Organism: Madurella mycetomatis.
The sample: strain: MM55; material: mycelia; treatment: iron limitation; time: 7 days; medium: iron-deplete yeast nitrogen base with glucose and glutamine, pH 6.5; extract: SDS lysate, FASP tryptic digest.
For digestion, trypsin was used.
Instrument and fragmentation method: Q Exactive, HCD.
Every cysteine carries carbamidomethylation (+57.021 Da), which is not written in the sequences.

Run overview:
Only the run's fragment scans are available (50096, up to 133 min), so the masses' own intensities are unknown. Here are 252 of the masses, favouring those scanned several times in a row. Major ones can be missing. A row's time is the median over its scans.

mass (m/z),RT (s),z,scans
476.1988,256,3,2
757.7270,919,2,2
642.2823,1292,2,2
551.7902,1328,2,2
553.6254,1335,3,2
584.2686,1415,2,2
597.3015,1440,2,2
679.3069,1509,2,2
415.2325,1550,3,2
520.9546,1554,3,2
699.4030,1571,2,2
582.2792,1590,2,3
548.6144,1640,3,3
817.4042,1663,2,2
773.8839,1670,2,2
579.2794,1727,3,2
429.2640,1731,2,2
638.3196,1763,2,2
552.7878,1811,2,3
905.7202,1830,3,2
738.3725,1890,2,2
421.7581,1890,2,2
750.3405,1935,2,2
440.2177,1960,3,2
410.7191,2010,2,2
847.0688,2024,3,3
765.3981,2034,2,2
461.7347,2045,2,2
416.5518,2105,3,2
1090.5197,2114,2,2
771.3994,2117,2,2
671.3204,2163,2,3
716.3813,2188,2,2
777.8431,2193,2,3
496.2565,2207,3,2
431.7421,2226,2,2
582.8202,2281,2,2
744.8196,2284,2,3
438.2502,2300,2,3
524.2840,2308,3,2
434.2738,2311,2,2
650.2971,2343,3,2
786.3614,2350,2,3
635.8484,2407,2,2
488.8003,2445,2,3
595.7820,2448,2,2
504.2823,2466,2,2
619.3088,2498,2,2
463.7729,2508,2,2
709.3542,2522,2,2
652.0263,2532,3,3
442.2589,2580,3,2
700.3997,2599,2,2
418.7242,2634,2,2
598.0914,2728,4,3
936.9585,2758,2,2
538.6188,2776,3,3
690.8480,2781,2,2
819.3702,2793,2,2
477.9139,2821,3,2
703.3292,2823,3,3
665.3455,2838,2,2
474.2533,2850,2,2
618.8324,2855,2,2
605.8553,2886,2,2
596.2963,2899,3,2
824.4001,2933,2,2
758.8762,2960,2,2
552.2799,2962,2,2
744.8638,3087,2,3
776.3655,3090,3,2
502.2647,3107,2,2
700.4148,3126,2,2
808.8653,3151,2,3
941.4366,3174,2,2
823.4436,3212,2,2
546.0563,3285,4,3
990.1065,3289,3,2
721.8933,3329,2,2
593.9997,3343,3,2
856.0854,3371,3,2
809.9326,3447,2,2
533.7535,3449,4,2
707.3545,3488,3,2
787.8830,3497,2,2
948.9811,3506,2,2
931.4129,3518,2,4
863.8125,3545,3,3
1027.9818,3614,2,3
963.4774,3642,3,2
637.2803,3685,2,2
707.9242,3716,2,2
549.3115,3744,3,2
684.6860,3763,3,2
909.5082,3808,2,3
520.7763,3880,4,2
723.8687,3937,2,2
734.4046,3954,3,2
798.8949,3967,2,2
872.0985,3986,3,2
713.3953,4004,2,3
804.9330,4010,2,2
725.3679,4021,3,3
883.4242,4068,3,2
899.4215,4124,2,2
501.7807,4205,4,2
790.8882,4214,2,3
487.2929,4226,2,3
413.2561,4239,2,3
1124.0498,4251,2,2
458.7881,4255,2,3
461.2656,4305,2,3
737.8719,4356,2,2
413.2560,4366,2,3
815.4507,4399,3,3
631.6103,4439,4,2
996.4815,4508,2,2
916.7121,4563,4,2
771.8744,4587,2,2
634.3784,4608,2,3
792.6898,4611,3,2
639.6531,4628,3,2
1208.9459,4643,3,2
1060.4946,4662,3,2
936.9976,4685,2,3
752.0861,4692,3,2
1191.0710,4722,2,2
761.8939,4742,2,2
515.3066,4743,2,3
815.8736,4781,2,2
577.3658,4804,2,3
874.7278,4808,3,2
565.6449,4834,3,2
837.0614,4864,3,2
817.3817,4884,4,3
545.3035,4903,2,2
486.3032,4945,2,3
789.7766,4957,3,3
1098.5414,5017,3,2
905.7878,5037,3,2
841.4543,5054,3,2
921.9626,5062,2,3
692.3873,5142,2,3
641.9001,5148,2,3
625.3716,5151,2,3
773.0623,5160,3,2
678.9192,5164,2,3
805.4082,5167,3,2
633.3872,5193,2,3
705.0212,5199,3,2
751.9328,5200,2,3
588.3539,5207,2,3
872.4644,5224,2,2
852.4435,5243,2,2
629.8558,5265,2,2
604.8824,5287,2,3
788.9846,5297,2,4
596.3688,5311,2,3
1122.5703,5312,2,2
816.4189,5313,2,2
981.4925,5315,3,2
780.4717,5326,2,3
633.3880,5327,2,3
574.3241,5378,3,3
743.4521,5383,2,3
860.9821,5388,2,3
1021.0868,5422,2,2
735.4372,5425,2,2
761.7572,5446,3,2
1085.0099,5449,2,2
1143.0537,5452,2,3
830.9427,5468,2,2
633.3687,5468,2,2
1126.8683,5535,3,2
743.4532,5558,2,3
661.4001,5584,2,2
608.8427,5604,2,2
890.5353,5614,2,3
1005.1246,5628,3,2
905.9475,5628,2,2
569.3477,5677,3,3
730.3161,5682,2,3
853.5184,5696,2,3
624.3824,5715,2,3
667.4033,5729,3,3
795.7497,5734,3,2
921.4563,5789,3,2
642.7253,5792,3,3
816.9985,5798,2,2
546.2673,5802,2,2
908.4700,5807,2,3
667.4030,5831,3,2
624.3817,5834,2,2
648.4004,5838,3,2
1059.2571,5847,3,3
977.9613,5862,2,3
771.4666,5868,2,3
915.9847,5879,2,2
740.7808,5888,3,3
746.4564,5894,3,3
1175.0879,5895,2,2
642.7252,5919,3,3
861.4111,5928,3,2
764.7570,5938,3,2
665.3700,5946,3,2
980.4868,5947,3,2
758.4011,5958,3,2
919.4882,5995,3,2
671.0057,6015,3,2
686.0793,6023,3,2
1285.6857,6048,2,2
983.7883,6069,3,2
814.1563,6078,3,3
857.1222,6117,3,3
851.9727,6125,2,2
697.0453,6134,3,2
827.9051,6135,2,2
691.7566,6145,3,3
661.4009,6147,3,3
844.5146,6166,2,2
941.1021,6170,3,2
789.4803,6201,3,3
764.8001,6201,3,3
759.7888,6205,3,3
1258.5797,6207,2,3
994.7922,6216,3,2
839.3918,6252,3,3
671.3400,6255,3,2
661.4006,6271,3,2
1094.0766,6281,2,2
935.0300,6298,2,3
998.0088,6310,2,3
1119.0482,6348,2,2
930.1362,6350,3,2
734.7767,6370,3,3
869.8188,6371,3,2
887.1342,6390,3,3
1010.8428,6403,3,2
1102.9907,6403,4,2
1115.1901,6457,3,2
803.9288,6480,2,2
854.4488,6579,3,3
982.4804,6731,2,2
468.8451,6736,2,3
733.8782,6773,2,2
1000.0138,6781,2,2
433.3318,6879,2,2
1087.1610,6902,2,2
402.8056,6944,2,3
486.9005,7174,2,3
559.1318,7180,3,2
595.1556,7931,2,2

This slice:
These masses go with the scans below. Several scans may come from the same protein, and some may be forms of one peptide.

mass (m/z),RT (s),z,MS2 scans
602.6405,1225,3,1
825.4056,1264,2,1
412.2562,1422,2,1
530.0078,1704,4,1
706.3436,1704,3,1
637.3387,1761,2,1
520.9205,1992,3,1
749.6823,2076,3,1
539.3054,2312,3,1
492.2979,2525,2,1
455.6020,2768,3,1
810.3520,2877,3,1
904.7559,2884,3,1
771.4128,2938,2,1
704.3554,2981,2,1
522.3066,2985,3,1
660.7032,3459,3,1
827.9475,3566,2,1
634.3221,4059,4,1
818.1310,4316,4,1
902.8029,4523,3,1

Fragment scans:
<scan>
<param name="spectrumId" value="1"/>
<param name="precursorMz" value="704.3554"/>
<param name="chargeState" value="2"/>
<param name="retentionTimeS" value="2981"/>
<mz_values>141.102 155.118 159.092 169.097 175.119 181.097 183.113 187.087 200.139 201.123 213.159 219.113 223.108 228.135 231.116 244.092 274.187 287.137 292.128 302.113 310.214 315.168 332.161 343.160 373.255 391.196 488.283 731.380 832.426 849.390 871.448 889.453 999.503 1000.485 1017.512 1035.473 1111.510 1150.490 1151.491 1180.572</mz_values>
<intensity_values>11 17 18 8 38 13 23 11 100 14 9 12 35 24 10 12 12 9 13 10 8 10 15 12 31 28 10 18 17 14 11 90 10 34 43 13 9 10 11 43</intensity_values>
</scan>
Call: NLYQGTGWDVVR
Probability correct: 0.99
Ions assigned: 175.119: y1 | 274.187: y2 | 373.255: y3 | 488.283: y4 | 731.380: y6 | 832.426: y7 | 889.453: y8 | 1017.512: y9 | 1180.572: y10 | 228.135: b2 | 391.196: b3 | 871.448: y8-H2O | 999.503: y9-H2O | 1000.485: y9-NH3 | 200.139: a2 | 287.137: QGT internal | 292.128: YQ internal | 302.113: WD internal | 159.092: immonium W

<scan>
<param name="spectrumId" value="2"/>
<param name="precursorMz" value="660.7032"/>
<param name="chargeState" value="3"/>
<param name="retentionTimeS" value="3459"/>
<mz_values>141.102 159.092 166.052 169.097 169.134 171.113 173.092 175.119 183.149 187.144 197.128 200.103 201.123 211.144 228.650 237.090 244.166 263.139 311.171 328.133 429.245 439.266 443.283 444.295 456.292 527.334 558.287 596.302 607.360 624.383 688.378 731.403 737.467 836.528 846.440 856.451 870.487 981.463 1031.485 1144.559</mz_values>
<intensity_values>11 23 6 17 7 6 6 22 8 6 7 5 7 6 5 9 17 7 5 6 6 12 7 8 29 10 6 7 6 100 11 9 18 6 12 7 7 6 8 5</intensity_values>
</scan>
Call: WTQSLDKGDLVLPAPALR
Probability correct: 0.90
Ions assigned: 175.119: y1 | 456.292: y4 | 228.650: y4 2+ | 527.334: y5 | 624.383: y6 | 737.467: y7 | 836.528: y8 | 1031.485: b9 | 1144.559: b10 | 439.266: y4-NH3 | 607.360: y6-NH3 | 141.102: PA-CO internal | 169.097: PA internal | 183.149: LP-CO internal | 201.123: SL internal | 211.144: LP internal | 159.092: immonium W

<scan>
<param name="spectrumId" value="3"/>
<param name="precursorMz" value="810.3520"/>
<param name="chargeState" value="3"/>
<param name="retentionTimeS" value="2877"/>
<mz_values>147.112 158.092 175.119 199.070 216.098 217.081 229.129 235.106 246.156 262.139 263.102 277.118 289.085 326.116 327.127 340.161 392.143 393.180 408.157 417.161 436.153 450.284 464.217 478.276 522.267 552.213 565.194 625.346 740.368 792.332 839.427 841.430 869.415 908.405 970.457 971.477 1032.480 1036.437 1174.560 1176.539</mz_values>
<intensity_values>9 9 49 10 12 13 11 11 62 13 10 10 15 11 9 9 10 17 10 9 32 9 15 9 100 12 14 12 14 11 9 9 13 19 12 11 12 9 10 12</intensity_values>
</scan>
Call: LNIHFDEYSGESQ[Deamidated]VSEEAMDK
Probability correct: 0.85
Other contenders: LNIHFDEYSGESQVSEEAMDK with an M+1 precursor (confidence 0.05)
Ions assigned for the leading candidate: 147.112: y1 | 262.139: y2 | 393.180: y3 | 464.217: y4 | 908.405: y8 | 478.276: b4 | 625.346: b5 | 740.368: b6 | 869.415: b7 | 1032.480: b8 | 1176.539: b10 | 450.284: a4 | 392.143: FDE internal | 417.161: SEEA internal

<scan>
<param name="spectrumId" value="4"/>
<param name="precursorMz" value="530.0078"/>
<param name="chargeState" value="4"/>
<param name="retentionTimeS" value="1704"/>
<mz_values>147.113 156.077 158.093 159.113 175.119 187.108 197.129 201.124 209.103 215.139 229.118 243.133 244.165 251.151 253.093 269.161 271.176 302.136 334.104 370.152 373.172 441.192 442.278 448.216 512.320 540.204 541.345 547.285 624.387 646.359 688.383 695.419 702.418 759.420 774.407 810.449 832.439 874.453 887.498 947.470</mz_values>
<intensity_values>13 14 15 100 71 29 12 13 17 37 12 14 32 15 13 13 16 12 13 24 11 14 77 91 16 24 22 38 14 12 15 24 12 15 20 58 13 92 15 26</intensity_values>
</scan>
Call: MTHALSSSYDHLQVVGSER
Probability correct: 0.90
Ions assigned: 175.119: y1 | 448.216: y4 | 547.285: y5 | 646.359: y6 | 774.407: y7 | 887.498: y8 | 370.152: b3 | 441.192: b4 | 158.093: y1-NH3 | 373.172: VGSE internal

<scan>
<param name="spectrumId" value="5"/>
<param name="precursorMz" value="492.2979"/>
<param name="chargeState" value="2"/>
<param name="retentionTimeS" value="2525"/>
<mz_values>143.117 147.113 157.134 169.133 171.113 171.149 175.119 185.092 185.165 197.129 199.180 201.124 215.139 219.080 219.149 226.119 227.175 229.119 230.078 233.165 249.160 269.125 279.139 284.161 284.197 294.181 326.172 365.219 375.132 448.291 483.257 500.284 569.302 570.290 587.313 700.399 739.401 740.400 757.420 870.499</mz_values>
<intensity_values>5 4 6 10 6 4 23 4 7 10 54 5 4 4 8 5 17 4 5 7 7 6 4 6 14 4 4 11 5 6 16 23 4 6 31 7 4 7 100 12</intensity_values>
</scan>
Call: LLGLSPVER
Probability correct: 0.99
Ions assigned: 175.119: y1 | 500.284: y4 | 587.313: y5 | 700.399: y6 | 757.420: y7 | 870.499: y8 | 227.175: b2 | 284.197: b3 | 483.257: y4-NH3 | 569.302: y5-H2O | 570.290: y5-NH3 | 740.400: y7-NH3 | 199.180: a2 | 143.117: LG-CO internal | 169.133: PV-CO internal | 171.113: LG internal | 185.092: SP internal | 197.129: PV internal | 201.124: LS internal | 229.119: VE internal | 284.161: SPV internal | 326.172: PVE internal

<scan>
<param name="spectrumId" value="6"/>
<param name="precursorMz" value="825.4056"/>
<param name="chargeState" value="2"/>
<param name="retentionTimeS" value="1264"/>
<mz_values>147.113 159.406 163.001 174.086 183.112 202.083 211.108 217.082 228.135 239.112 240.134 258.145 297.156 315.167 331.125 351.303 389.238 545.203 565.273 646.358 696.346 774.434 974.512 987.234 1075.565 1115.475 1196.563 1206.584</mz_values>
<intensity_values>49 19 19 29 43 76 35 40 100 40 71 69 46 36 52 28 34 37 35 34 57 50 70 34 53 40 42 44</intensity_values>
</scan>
Call: INSEMTAEKEQIEK
Probability correct: 0.99
Ions assigned: 147.113: y1 | 389.238: y3 | 774.434: y6 | 974.512: y8 | 1075.565: y9 | 1206.584: y10 | 228.135: b2 | 315.167: b3 | 258.145: y2-H2O | 211.108: b2-NH3 | 297.156: b3-H2O | 174.086: NS-CO internal | 202.083: NS internal | 217.082: SE internal | 331.125: NSE internal

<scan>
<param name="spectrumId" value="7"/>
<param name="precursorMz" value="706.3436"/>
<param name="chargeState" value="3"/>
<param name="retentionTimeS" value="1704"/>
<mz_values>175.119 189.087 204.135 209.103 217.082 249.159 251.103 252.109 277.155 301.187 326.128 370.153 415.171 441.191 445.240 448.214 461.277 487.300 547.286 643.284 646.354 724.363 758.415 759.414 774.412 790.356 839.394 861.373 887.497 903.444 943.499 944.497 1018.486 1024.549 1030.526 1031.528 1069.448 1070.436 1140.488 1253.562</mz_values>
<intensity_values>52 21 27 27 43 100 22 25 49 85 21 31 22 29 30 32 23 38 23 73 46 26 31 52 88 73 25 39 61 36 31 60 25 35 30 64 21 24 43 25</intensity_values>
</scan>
Same neutral mass as scan 4, at another charge and at about the same time. The peaks in common include scan 4's b3, b4, y1, y4, y5, y6, y7 and y8.
Call: MTHALSSSYDHLQVVGSER
Probability correct: 0.99
Ions assigned: 175.119: y1 | 448.214: y4 | 547.286: y5 | 646.354: y6 | 774.412: y7 | 887.497: y8 | 1024.549: y9 | 370.153: b3 | 441.191: b4

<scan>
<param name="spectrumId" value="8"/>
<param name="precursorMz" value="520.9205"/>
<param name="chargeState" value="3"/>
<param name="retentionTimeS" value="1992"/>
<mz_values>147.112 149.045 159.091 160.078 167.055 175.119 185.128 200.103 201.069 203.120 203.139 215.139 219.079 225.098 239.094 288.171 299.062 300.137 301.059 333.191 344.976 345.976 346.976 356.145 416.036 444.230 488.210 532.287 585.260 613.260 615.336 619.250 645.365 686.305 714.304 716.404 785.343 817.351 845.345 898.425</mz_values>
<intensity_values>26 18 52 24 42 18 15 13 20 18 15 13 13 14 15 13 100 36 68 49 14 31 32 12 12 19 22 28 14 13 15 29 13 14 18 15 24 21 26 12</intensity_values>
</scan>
Call: MTDRDPEALAQWK
Probability correct: 0.99
Ions assigned: 147.112: y1 | 333.191: y2 | 532.287: y4 | 645.365: y5 | 716.404: y6 | 619.250: b5 | 845.345: b7 | 817.351: a7 | 488.210: TDRD internal | 159.091: immonium W

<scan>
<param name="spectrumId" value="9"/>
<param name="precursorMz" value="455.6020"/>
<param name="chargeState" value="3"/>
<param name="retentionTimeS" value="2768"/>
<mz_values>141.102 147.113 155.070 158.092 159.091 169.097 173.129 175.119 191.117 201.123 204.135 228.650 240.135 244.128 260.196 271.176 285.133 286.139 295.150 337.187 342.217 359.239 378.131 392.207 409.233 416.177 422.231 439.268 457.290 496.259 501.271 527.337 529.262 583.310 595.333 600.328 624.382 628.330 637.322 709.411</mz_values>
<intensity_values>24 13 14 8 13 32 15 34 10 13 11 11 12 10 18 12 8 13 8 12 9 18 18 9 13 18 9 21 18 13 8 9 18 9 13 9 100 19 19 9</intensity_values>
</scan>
Relative to scan 2, the neutral mass is about 615.30 Da lighter. Shared peaks include scan 2's y1, y4 2+ and y6. Shifted by that mass: scan 2's b9 to 416.177 (b4 here), b10 to 529.262 (b5 here).
Call: DKGDLVLPAPALR
Probability correct: 0.99
Ions assigned: 175.119: y1 | 359.239: y3 | 228.650: y4 2+ | 624.382: y6 | 244.128: b2 | 416.177: b4 | 529.262: b5 | 628.330: b6 | 158.092: y1-NH3 | 271.176: y2-NH3 | 342.217: y3-NH3 | 439.268: y4-NH3 | 141.102: PA-CO internal | 169.097: PA internal | 240.135: APA internal | 286.139: GDL internal | 337.187: PAPA internal

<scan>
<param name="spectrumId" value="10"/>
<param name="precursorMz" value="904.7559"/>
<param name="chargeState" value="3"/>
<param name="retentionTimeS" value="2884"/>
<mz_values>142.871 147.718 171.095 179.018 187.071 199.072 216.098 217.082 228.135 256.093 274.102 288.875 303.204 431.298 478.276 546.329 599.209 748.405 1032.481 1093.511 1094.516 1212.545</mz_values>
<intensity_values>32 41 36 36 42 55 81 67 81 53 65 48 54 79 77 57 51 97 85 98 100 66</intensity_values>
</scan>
Call: LNIHFDEYSGESQVSEEAMDKVGK
Probability correct: 0.90
Ions assigned: 303.204: y3 | 431.298: y4 | 546.329: y5 | 748.405: y7 | 1093.511: y10 | 228.135: b2 | 478.276: b4 | 1032.481: b8 | 187.071: GE internal | 199.072: ES-H2O internal | 216.098: SQ internal | 217.082: ES internal | 256.093: SGE-H2O internal | 274.102: SGE internal | 1094.516: y10 M+1

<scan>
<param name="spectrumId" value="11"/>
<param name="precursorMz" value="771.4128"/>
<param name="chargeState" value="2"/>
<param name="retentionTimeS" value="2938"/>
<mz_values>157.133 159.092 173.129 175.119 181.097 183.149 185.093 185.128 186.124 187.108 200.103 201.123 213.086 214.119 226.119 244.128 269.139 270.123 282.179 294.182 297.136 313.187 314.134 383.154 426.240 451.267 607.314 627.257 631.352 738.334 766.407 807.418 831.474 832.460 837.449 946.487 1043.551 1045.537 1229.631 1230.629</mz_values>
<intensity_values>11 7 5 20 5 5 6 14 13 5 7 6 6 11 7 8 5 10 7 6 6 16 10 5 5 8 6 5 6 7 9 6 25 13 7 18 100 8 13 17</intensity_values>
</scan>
Call: LAQWPDTVQNTLR
Probability correct: 0.90
Ions assigned: 175.119: y1 | 631.352: y5 | 831.474: y7 | 946.487: y8 | 1043.551: y9 | 1229.631: y10 | 185.128: b2 | 313.187: b3 | 157.133: a2 | 173.129: TV-CO internal | 185.093: PD-CO internal | 200.103: AQ internal | 201.123: TV internal | 213.086: PD internal | 314.134: PDT internal | 159.092: immonium W | 1230.629: y10 M+1

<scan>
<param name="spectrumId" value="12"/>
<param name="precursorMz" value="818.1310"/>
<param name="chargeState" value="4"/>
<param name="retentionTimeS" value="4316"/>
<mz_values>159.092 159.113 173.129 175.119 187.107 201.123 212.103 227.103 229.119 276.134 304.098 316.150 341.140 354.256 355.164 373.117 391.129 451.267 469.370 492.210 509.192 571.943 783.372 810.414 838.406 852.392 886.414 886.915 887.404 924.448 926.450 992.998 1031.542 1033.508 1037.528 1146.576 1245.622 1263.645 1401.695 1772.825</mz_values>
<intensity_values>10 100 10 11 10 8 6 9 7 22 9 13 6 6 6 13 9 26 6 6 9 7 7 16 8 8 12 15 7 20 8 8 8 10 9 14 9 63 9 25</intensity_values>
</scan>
Call: SVDGMSLDAITDKYPN[Deamidated]CHPEINPFDLYR with an M+1 precursor
Probability correct: 0.45
Other contenders: SVDGMSLDAITDKYPNCHPEINPFDLYR with an M+2 precursor (confidence 0.45)
Ions assigned for the leading candidate: 175.119: y1 | 451.267: y3 | 810.414: y6 | 924.448: y7 | 1037.528: y8 | 1263.645: y10 | 1772.825: y14 | 886.915: y14 2+ | 187.107: b2 | 1245.622: y10-H2O | 341.140: b4-H2O | 159.113: a2 | 173.129: SL-CO internal | 201.123: SL internal | 212.103: NP internal | 227.103: PE internal | 229.119: LD internal | 304.098: DGM internal | 316.150: SLD internal | 373.117: PN[Deamidated]C internal | 391.129: DGMS internal

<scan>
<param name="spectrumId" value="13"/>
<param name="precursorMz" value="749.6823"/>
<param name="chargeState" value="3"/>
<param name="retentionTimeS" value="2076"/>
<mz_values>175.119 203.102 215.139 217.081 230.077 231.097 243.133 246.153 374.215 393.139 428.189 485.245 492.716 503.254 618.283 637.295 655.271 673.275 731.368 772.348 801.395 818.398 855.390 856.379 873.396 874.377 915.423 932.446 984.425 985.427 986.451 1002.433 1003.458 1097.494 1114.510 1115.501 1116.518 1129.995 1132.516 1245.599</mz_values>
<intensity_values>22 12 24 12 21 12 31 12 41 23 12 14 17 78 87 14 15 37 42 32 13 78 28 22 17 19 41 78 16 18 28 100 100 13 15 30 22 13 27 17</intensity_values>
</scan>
Call: KQDGEDVTELEANSLDEQAR
Probability correct: 0.99
Ions assigned: 175.119: y1 | 246.153: y2 | 374.215: y3 | 503.254: y4 | 618.283: y5 | 731.368: y6 | 818.398: y7 | 932.446: y8 | 1132.516: y10 | 1245.599: y11 | 673.275: b6 | 772.348: b7 | 873.396: b8 | 1002.433: b9 | 1115.501: b10 | 485.245: y4-H2O | 915.423: y8-NH3 | 986.451: y9-NH3 | 1114.510: y10-H2O | 655.271: b6-H2O | 855.390: b8-H2O | 856.379: b8-NH3 | 428.189: b8-H2O 2+ | 984.425: b9-H2O | 985.427: b9-NH3 | 492.716: b9-H2O 2+ | 1097.494: b10-H2O | 203.102: TE-CO internal | 215.139: EL-CO internal | 231.097: TE internal | 243.133: EL internal

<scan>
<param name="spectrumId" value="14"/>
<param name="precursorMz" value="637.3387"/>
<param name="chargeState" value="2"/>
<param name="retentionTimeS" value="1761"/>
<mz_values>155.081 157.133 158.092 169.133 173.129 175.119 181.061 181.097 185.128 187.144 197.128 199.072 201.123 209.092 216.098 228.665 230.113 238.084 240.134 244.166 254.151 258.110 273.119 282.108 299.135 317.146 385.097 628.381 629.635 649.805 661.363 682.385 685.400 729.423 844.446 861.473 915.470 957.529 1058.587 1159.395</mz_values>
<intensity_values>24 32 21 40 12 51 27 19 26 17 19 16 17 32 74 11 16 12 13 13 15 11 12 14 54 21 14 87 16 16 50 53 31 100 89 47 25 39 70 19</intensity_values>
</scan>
Call: SQTIDTPGVISR
Probability correct: 0.99
Ions assigned: 175.119: y1 | 628.381: y6 | 729.423: y7 | 844.446: y8 | 957.529: y9 | 1058.587: y10 | 216.098: b2 | 317.146: b3 | 158.092: y1-NH3 | 199.072: b2-NH3 | 299.135: b3-H2O | 155.081: PG internal | 173.129: IS-CO internal | 201.123: IS internal | 230.113: QT internal | 254.151: PGV internal

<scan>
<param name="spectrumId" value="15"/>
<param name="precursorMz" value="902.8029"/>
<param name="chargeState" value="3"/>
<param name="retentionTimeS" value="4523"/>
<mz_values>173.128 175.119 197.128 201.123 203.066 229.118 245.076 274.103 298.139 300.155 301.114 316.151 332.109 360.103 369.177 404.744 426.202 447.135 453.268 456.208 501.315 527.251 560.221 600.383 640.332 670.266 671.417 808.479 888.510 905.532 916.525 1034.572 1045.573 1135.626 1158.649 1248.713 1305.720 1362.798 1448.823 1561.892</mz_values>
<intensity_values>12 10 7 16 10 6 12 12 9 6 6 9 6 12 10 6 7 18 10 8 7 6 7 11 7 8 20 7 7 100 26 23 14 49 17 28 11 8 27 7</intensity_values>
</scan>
Call: AGLSDEDLASADLSLLTEPHAVNIVR
Probability correct: 0.90
Ions assigned: 175.119: y1 | 501.315: y4 | 600.383: y5 | 671.417: y6 | 808.479: y7 | 404.744: y7 2+ | 905.532: y8 | 453.268: y8 2+ | 1034.572: y9 | 1135.626: y10 | 1248.713: y11 | 1448.823: y13 | 1561.892: y14 | 888.510: y8-NH3 | 426.202: b5-H2O | 670.266: b7-H2O | 203.066: SD internal | 229.118: DL internal | 245.076: DE internal | 274.103: SAD internal | 298.139: LSD-H2O internal | 300.155: DLA internal | 316.151: LSD internal | 332.109: SDE internal | 360.103: DED internal | 447.135: SDED internal
Further peaks fit a co-eluting peptide: TVNDAFIEPISFTVPR (2+, m/z 903.48): 201.123: b2 | 916.525: y8 | 1045.573: y9 | 1158.649: y10 | 1305.720: y11

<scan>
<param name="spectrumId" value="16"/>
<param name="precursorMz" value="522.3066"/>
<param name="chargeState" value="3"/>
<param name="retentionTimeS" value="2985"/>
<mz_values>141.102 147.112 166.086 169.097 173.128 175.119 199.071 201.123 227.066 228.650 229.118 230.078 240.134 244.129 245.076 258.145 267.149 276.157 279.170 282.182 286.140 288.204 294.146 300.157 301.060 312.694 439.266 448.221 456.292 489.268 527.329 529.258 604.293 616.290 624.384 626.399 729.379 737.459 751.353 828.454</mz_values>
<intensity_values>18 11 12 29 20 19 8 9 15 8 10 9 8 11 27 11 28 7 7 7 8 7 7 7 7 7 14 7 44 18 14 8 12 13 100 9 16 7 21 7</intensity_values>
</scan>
Compared with scan 9, this peptide measures about 200.11 Da heavier. Shared peaks include that scan's y1, y4 2+ and y6. Shifted by that mass: that scan's b4 to 616.290 (b6 here), b5 to 729.379 (b7 here), b6 to 828.454 (b8 here).
Call: SLDKGDLVLPAPALR
Probability correct: 0.99
Ions assigned: 175.119: y1 | 288.204: y2 | 456.292: y4 | 228.650: y4 2+ | 527.329: y5 | 624.384: y6 | 312.694: y6 2+ | 737.459: y7 | 201.123: b2 | 616.290: b6 | 729.379: b7 | 828.454: b8 | 439.266: y4-NH3 | 173.128: a2 | 141.102: PA-CO internal | 169.097: PA internal | 229.118: LD internal | 240.134: APA internal | 244.129: DK internal | 282.182: LPA internal | 286.140: GDL internal

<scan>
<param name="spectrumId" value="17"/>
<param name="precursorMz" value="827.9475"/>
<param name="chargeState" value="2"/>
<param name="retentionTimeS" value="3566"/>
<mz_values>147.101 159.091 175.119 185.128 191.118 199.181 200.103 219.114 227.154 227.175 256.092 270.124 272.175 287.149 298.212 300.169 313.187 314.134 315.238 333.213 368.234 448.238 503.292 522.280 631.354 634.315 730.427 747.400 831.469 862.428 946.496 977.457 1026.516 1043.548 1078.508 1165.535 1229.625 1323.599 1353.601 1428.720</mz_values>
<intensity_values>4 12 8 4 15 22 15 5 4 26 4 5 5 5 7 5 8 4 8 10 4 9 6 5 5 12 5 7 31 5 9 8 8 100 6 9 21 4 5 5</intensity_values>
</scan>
Compared with scan 11, the neutral mass is about 113.07 Da heavier. Recurring here: scan 11's y1, y5, y7, y8, y9 and y10.
Call: LLAQWPDTVQNTLR
Probability correct: 0.99
Ions assigned: 175.119: y1 | 503.292: y4 | 631.354: y5 | 730.427: y6 | 831.469: y7 | 946.496: y8 | 1043.548: y9 | 522.280: y9 2+ | 1229.625: y10 | 1428.720: y12 | 227.175: b2 | 298.212: b3 | 1026.516: y9-NH3 | 199.181: a2 | 185.128: LA internal | 200.103: AQ internal | 313.187: LAQ internal | 314.134: PDT internal | 159.091: immonium W

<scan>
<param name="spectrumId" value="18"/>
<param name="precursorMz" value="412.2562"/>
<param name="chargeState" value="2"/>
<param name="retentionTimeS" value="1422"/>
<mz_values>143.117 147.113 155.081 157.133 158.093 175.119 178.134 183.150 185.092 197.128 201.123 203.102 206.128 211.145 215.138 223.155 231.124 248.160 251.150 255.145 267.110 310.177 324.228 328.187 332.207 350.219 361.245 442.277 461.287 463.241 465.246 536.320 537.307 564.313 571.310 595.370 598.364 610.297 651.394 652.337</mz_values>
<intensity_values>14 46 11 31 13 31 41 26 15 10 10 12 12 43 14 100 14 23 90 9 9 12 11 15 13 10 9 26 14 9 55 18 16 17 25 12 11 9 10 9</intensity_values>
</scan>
Call: HLVDVIK
Probability correct: 0.95
Ions assigned: 147.113: y1 | 251.150: b2 | 350.219: b3 | 465.246: b4 | 564.313: b5 | 332.207: b3-H2O | 223.155: a2 | 536.320: a5 | 328.187: LVD internal

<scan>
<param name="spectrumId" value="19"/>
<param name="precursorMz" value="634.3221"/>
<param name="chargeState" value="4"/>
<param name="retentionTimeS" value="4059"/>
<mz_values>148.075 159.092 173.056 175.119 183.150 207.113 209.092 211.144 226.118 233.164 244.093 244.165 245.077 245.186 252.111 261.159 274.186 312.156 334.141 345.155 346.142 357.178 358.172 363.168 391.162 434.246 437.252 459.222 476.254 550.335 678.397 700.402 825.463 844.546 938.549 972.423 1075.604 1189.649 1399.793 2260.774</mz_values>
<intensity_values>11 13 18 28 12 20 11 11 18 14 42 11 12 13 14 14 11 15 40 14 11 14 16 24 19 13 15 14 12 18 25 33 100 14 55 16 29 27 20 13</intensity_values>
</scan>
Call: YGDEEALNKDPINHLFQLYVR
Probability correct: 0.99
Ions assigned: 175.119: y1 | 274.186: y2 | 437.252: y3 | 550.335: y4 | 678.397: y5 | 825.463: y6 | 938.549: y7 | 1075.604: y8 | 1189.649: y9 | 1399.793: y11 | 700.402: y11 2+ | 173.056: GD internal | 183.150: PI-CO internal | 211.144: PI internal | 233.164: LF-CO internal | 245.077: DE internal | 252.111: NH internal | 261.159: LF internal | 358.172: NKD internal

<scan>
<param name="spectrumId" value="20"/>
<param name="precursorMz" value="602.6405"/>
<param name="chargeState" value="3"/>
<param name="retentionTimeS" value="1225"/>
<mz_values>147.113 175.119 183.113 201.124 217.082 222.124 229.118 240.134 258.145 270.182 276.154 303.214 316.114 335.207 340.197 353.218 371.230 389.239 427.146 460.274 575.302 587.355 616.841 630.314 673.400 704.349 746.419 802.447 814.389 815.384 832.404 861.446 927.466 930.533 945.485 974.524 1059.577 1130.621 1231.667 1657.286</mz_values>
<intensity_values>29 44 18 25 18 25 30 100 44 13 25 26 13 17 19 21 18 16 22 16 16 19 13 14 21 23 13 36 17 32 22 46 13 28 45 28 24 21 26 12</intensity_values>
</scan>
Against scan 6, the neutral mass is about 156.10 Da heavier. Moved by the same mass: scan 6's y1 to 303.214 (y2 here), y6 to 930.533 (y7 here), y8 to 1130.621 (y9 here), y9 to 1231.667 (y10 here).
Call: INSEMTAEKEQIEKR
Probability correct: 0.95
Other contenders: ISNEMTAEKEQIEKR (confidence 0.05)
Ions assigned for the leading candidate: 175.119: y1 | 303.214: y2 | 673.400: y5 | 802.447: y6 | 930.533: y7 | 1059.577: y8 | 1130.621: y9 | 1231.667: y10 | 353.218: IEK-H2O internal | 371.230: IEK internal

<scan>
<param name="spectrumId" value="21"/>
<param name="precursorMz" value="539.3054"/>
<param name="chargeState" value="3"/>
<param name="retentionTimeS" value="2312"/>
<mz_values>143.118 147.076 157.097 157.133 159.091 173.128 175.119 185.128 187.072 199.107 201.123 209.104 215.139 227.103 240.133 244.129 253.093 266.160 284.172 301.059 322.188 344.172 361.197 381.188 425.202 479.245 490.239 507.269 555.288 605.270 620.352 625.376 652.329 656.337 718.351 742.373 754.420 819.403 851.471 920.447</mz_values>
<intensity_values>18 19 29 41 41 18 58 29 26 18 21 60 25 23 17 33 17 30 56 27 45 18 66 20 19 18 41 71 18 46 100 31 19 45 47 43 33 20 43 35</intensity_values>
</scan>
Call: AHLANILAGVTGVDHK
Probability correct: 0.90
Ions assigned: 284.172: y2 | 555.288: y5 | 656.337: y6 | 209.104: b2 | 322.188: b3 | 507.269: b5 | 620.352: b6 | 266.160: y2-H2O | 381.188: y3-H2O | 490.239: b5-NH3

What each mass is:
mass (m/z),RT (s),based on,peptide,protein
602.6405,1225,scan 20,INSEMTAEKEQIEKR,arginine--tRNA ligase (A0A175WFY8)
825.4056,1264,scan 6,INSEMTAEKEQIEK,arginine--tRNA ligase (A0A175WFY8)
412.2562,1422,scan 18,HLVDVIK,Transcriptional regulatory protein SIN3 (A0A175VWN3)
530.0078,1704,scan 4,MTHALSSSYDHLQVVGSER,arginine--tRNA ligase (A0A175WFY8)
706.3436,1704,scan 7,MTHALSSSYDHLQVVGSER,arginine--tRNA ligase (A0A175WFY8)
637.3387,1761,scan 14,SQTIDTPGVISR,Transcriptional regulatory protein SIN3 (A0A175VWN3)
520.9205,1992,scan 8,MTDRDPEALAQWK,arginine--tRNA ligase (A0A175WFY8)
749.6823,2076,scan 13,KQDGEDVTELEANSLDEQAR,arginine--tRNA ligase (A0A175WFY8)
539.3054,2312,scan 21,AHLANILAGVTGVDHK,arginine--tRNA ligase (A0A175WFY8)
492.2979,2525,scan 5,LLGLSPVER,arginine--tRNA ligase (A0A175WFY8)
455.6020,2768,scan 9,DKGDLVLPAPALR,arginine--tRNA ligase (A0A175WFY8)
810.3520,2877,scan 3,LNIHFDEYSGESQ[Deamidated]VSEEAMDK,arginine--tRNA ligase (A0A175WFY8)
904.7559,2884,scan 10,LNIHFDEYSGESQVSEEAMDKVGK,arginine--tRNA ligase (A0A175WFY8)
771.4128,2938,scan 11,LAQWPDTVQNTLR,arginine--tRNA ligase (A0A175WFY8)
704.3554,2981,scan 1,NLYQGTGWDVVR,arginine--tRNA ligase (A0A175WFY8)
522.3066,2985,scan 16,SLDKGDLVLPAPALR,arginine--tRNA ligase (A0A175WFY8)
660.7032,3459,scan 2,WTQSLDKGDLVLPAPALR,arginine--tRNA ligase (A0A175WFY8)
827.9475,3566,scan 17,LLAQWPDTVQNTLR,arginine--tRNA ligase (A0A175WFY8)
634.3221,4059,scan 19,YGDEEALNKDPINHLFQLYVR,arginine--tRNA ligase (A0A175WFY8)
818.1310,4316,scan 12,SVDGMSLDAITDKYPN[Deamidated]CHPEINPFDLYR with an M+1 precursor (uncertain),arginine--tRNA ligase (A0A175WFY8)
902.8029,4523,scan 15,AGLSDEDLASADLSLLTEPHAVNIVR,arginine--tRNA ligase (A0A175WFY8)

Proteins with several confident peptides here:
- Scans 1, 2, 3, 4, 5, 6, 7, 8, 9, 10, 11, 12, 13, 15, 16, 17, 19, 20 and 21: 18 peptides of arginine--tRNA ligase (MMYC01_201826, A0A175WFY8). These scans cover residues 13-56, 64-81, 190-201, 222-277, 283-295, 312-335, 537-576, 590-608 and 631-639 of its 640 residues.
- Scans 14 and 18: 2 peptides of Transcriptional regulatory protein SIN3 (MMYC01_206665, A0A175VWN3). These scans cover residues 467-478 and 1129-1135 of its 1697 residues.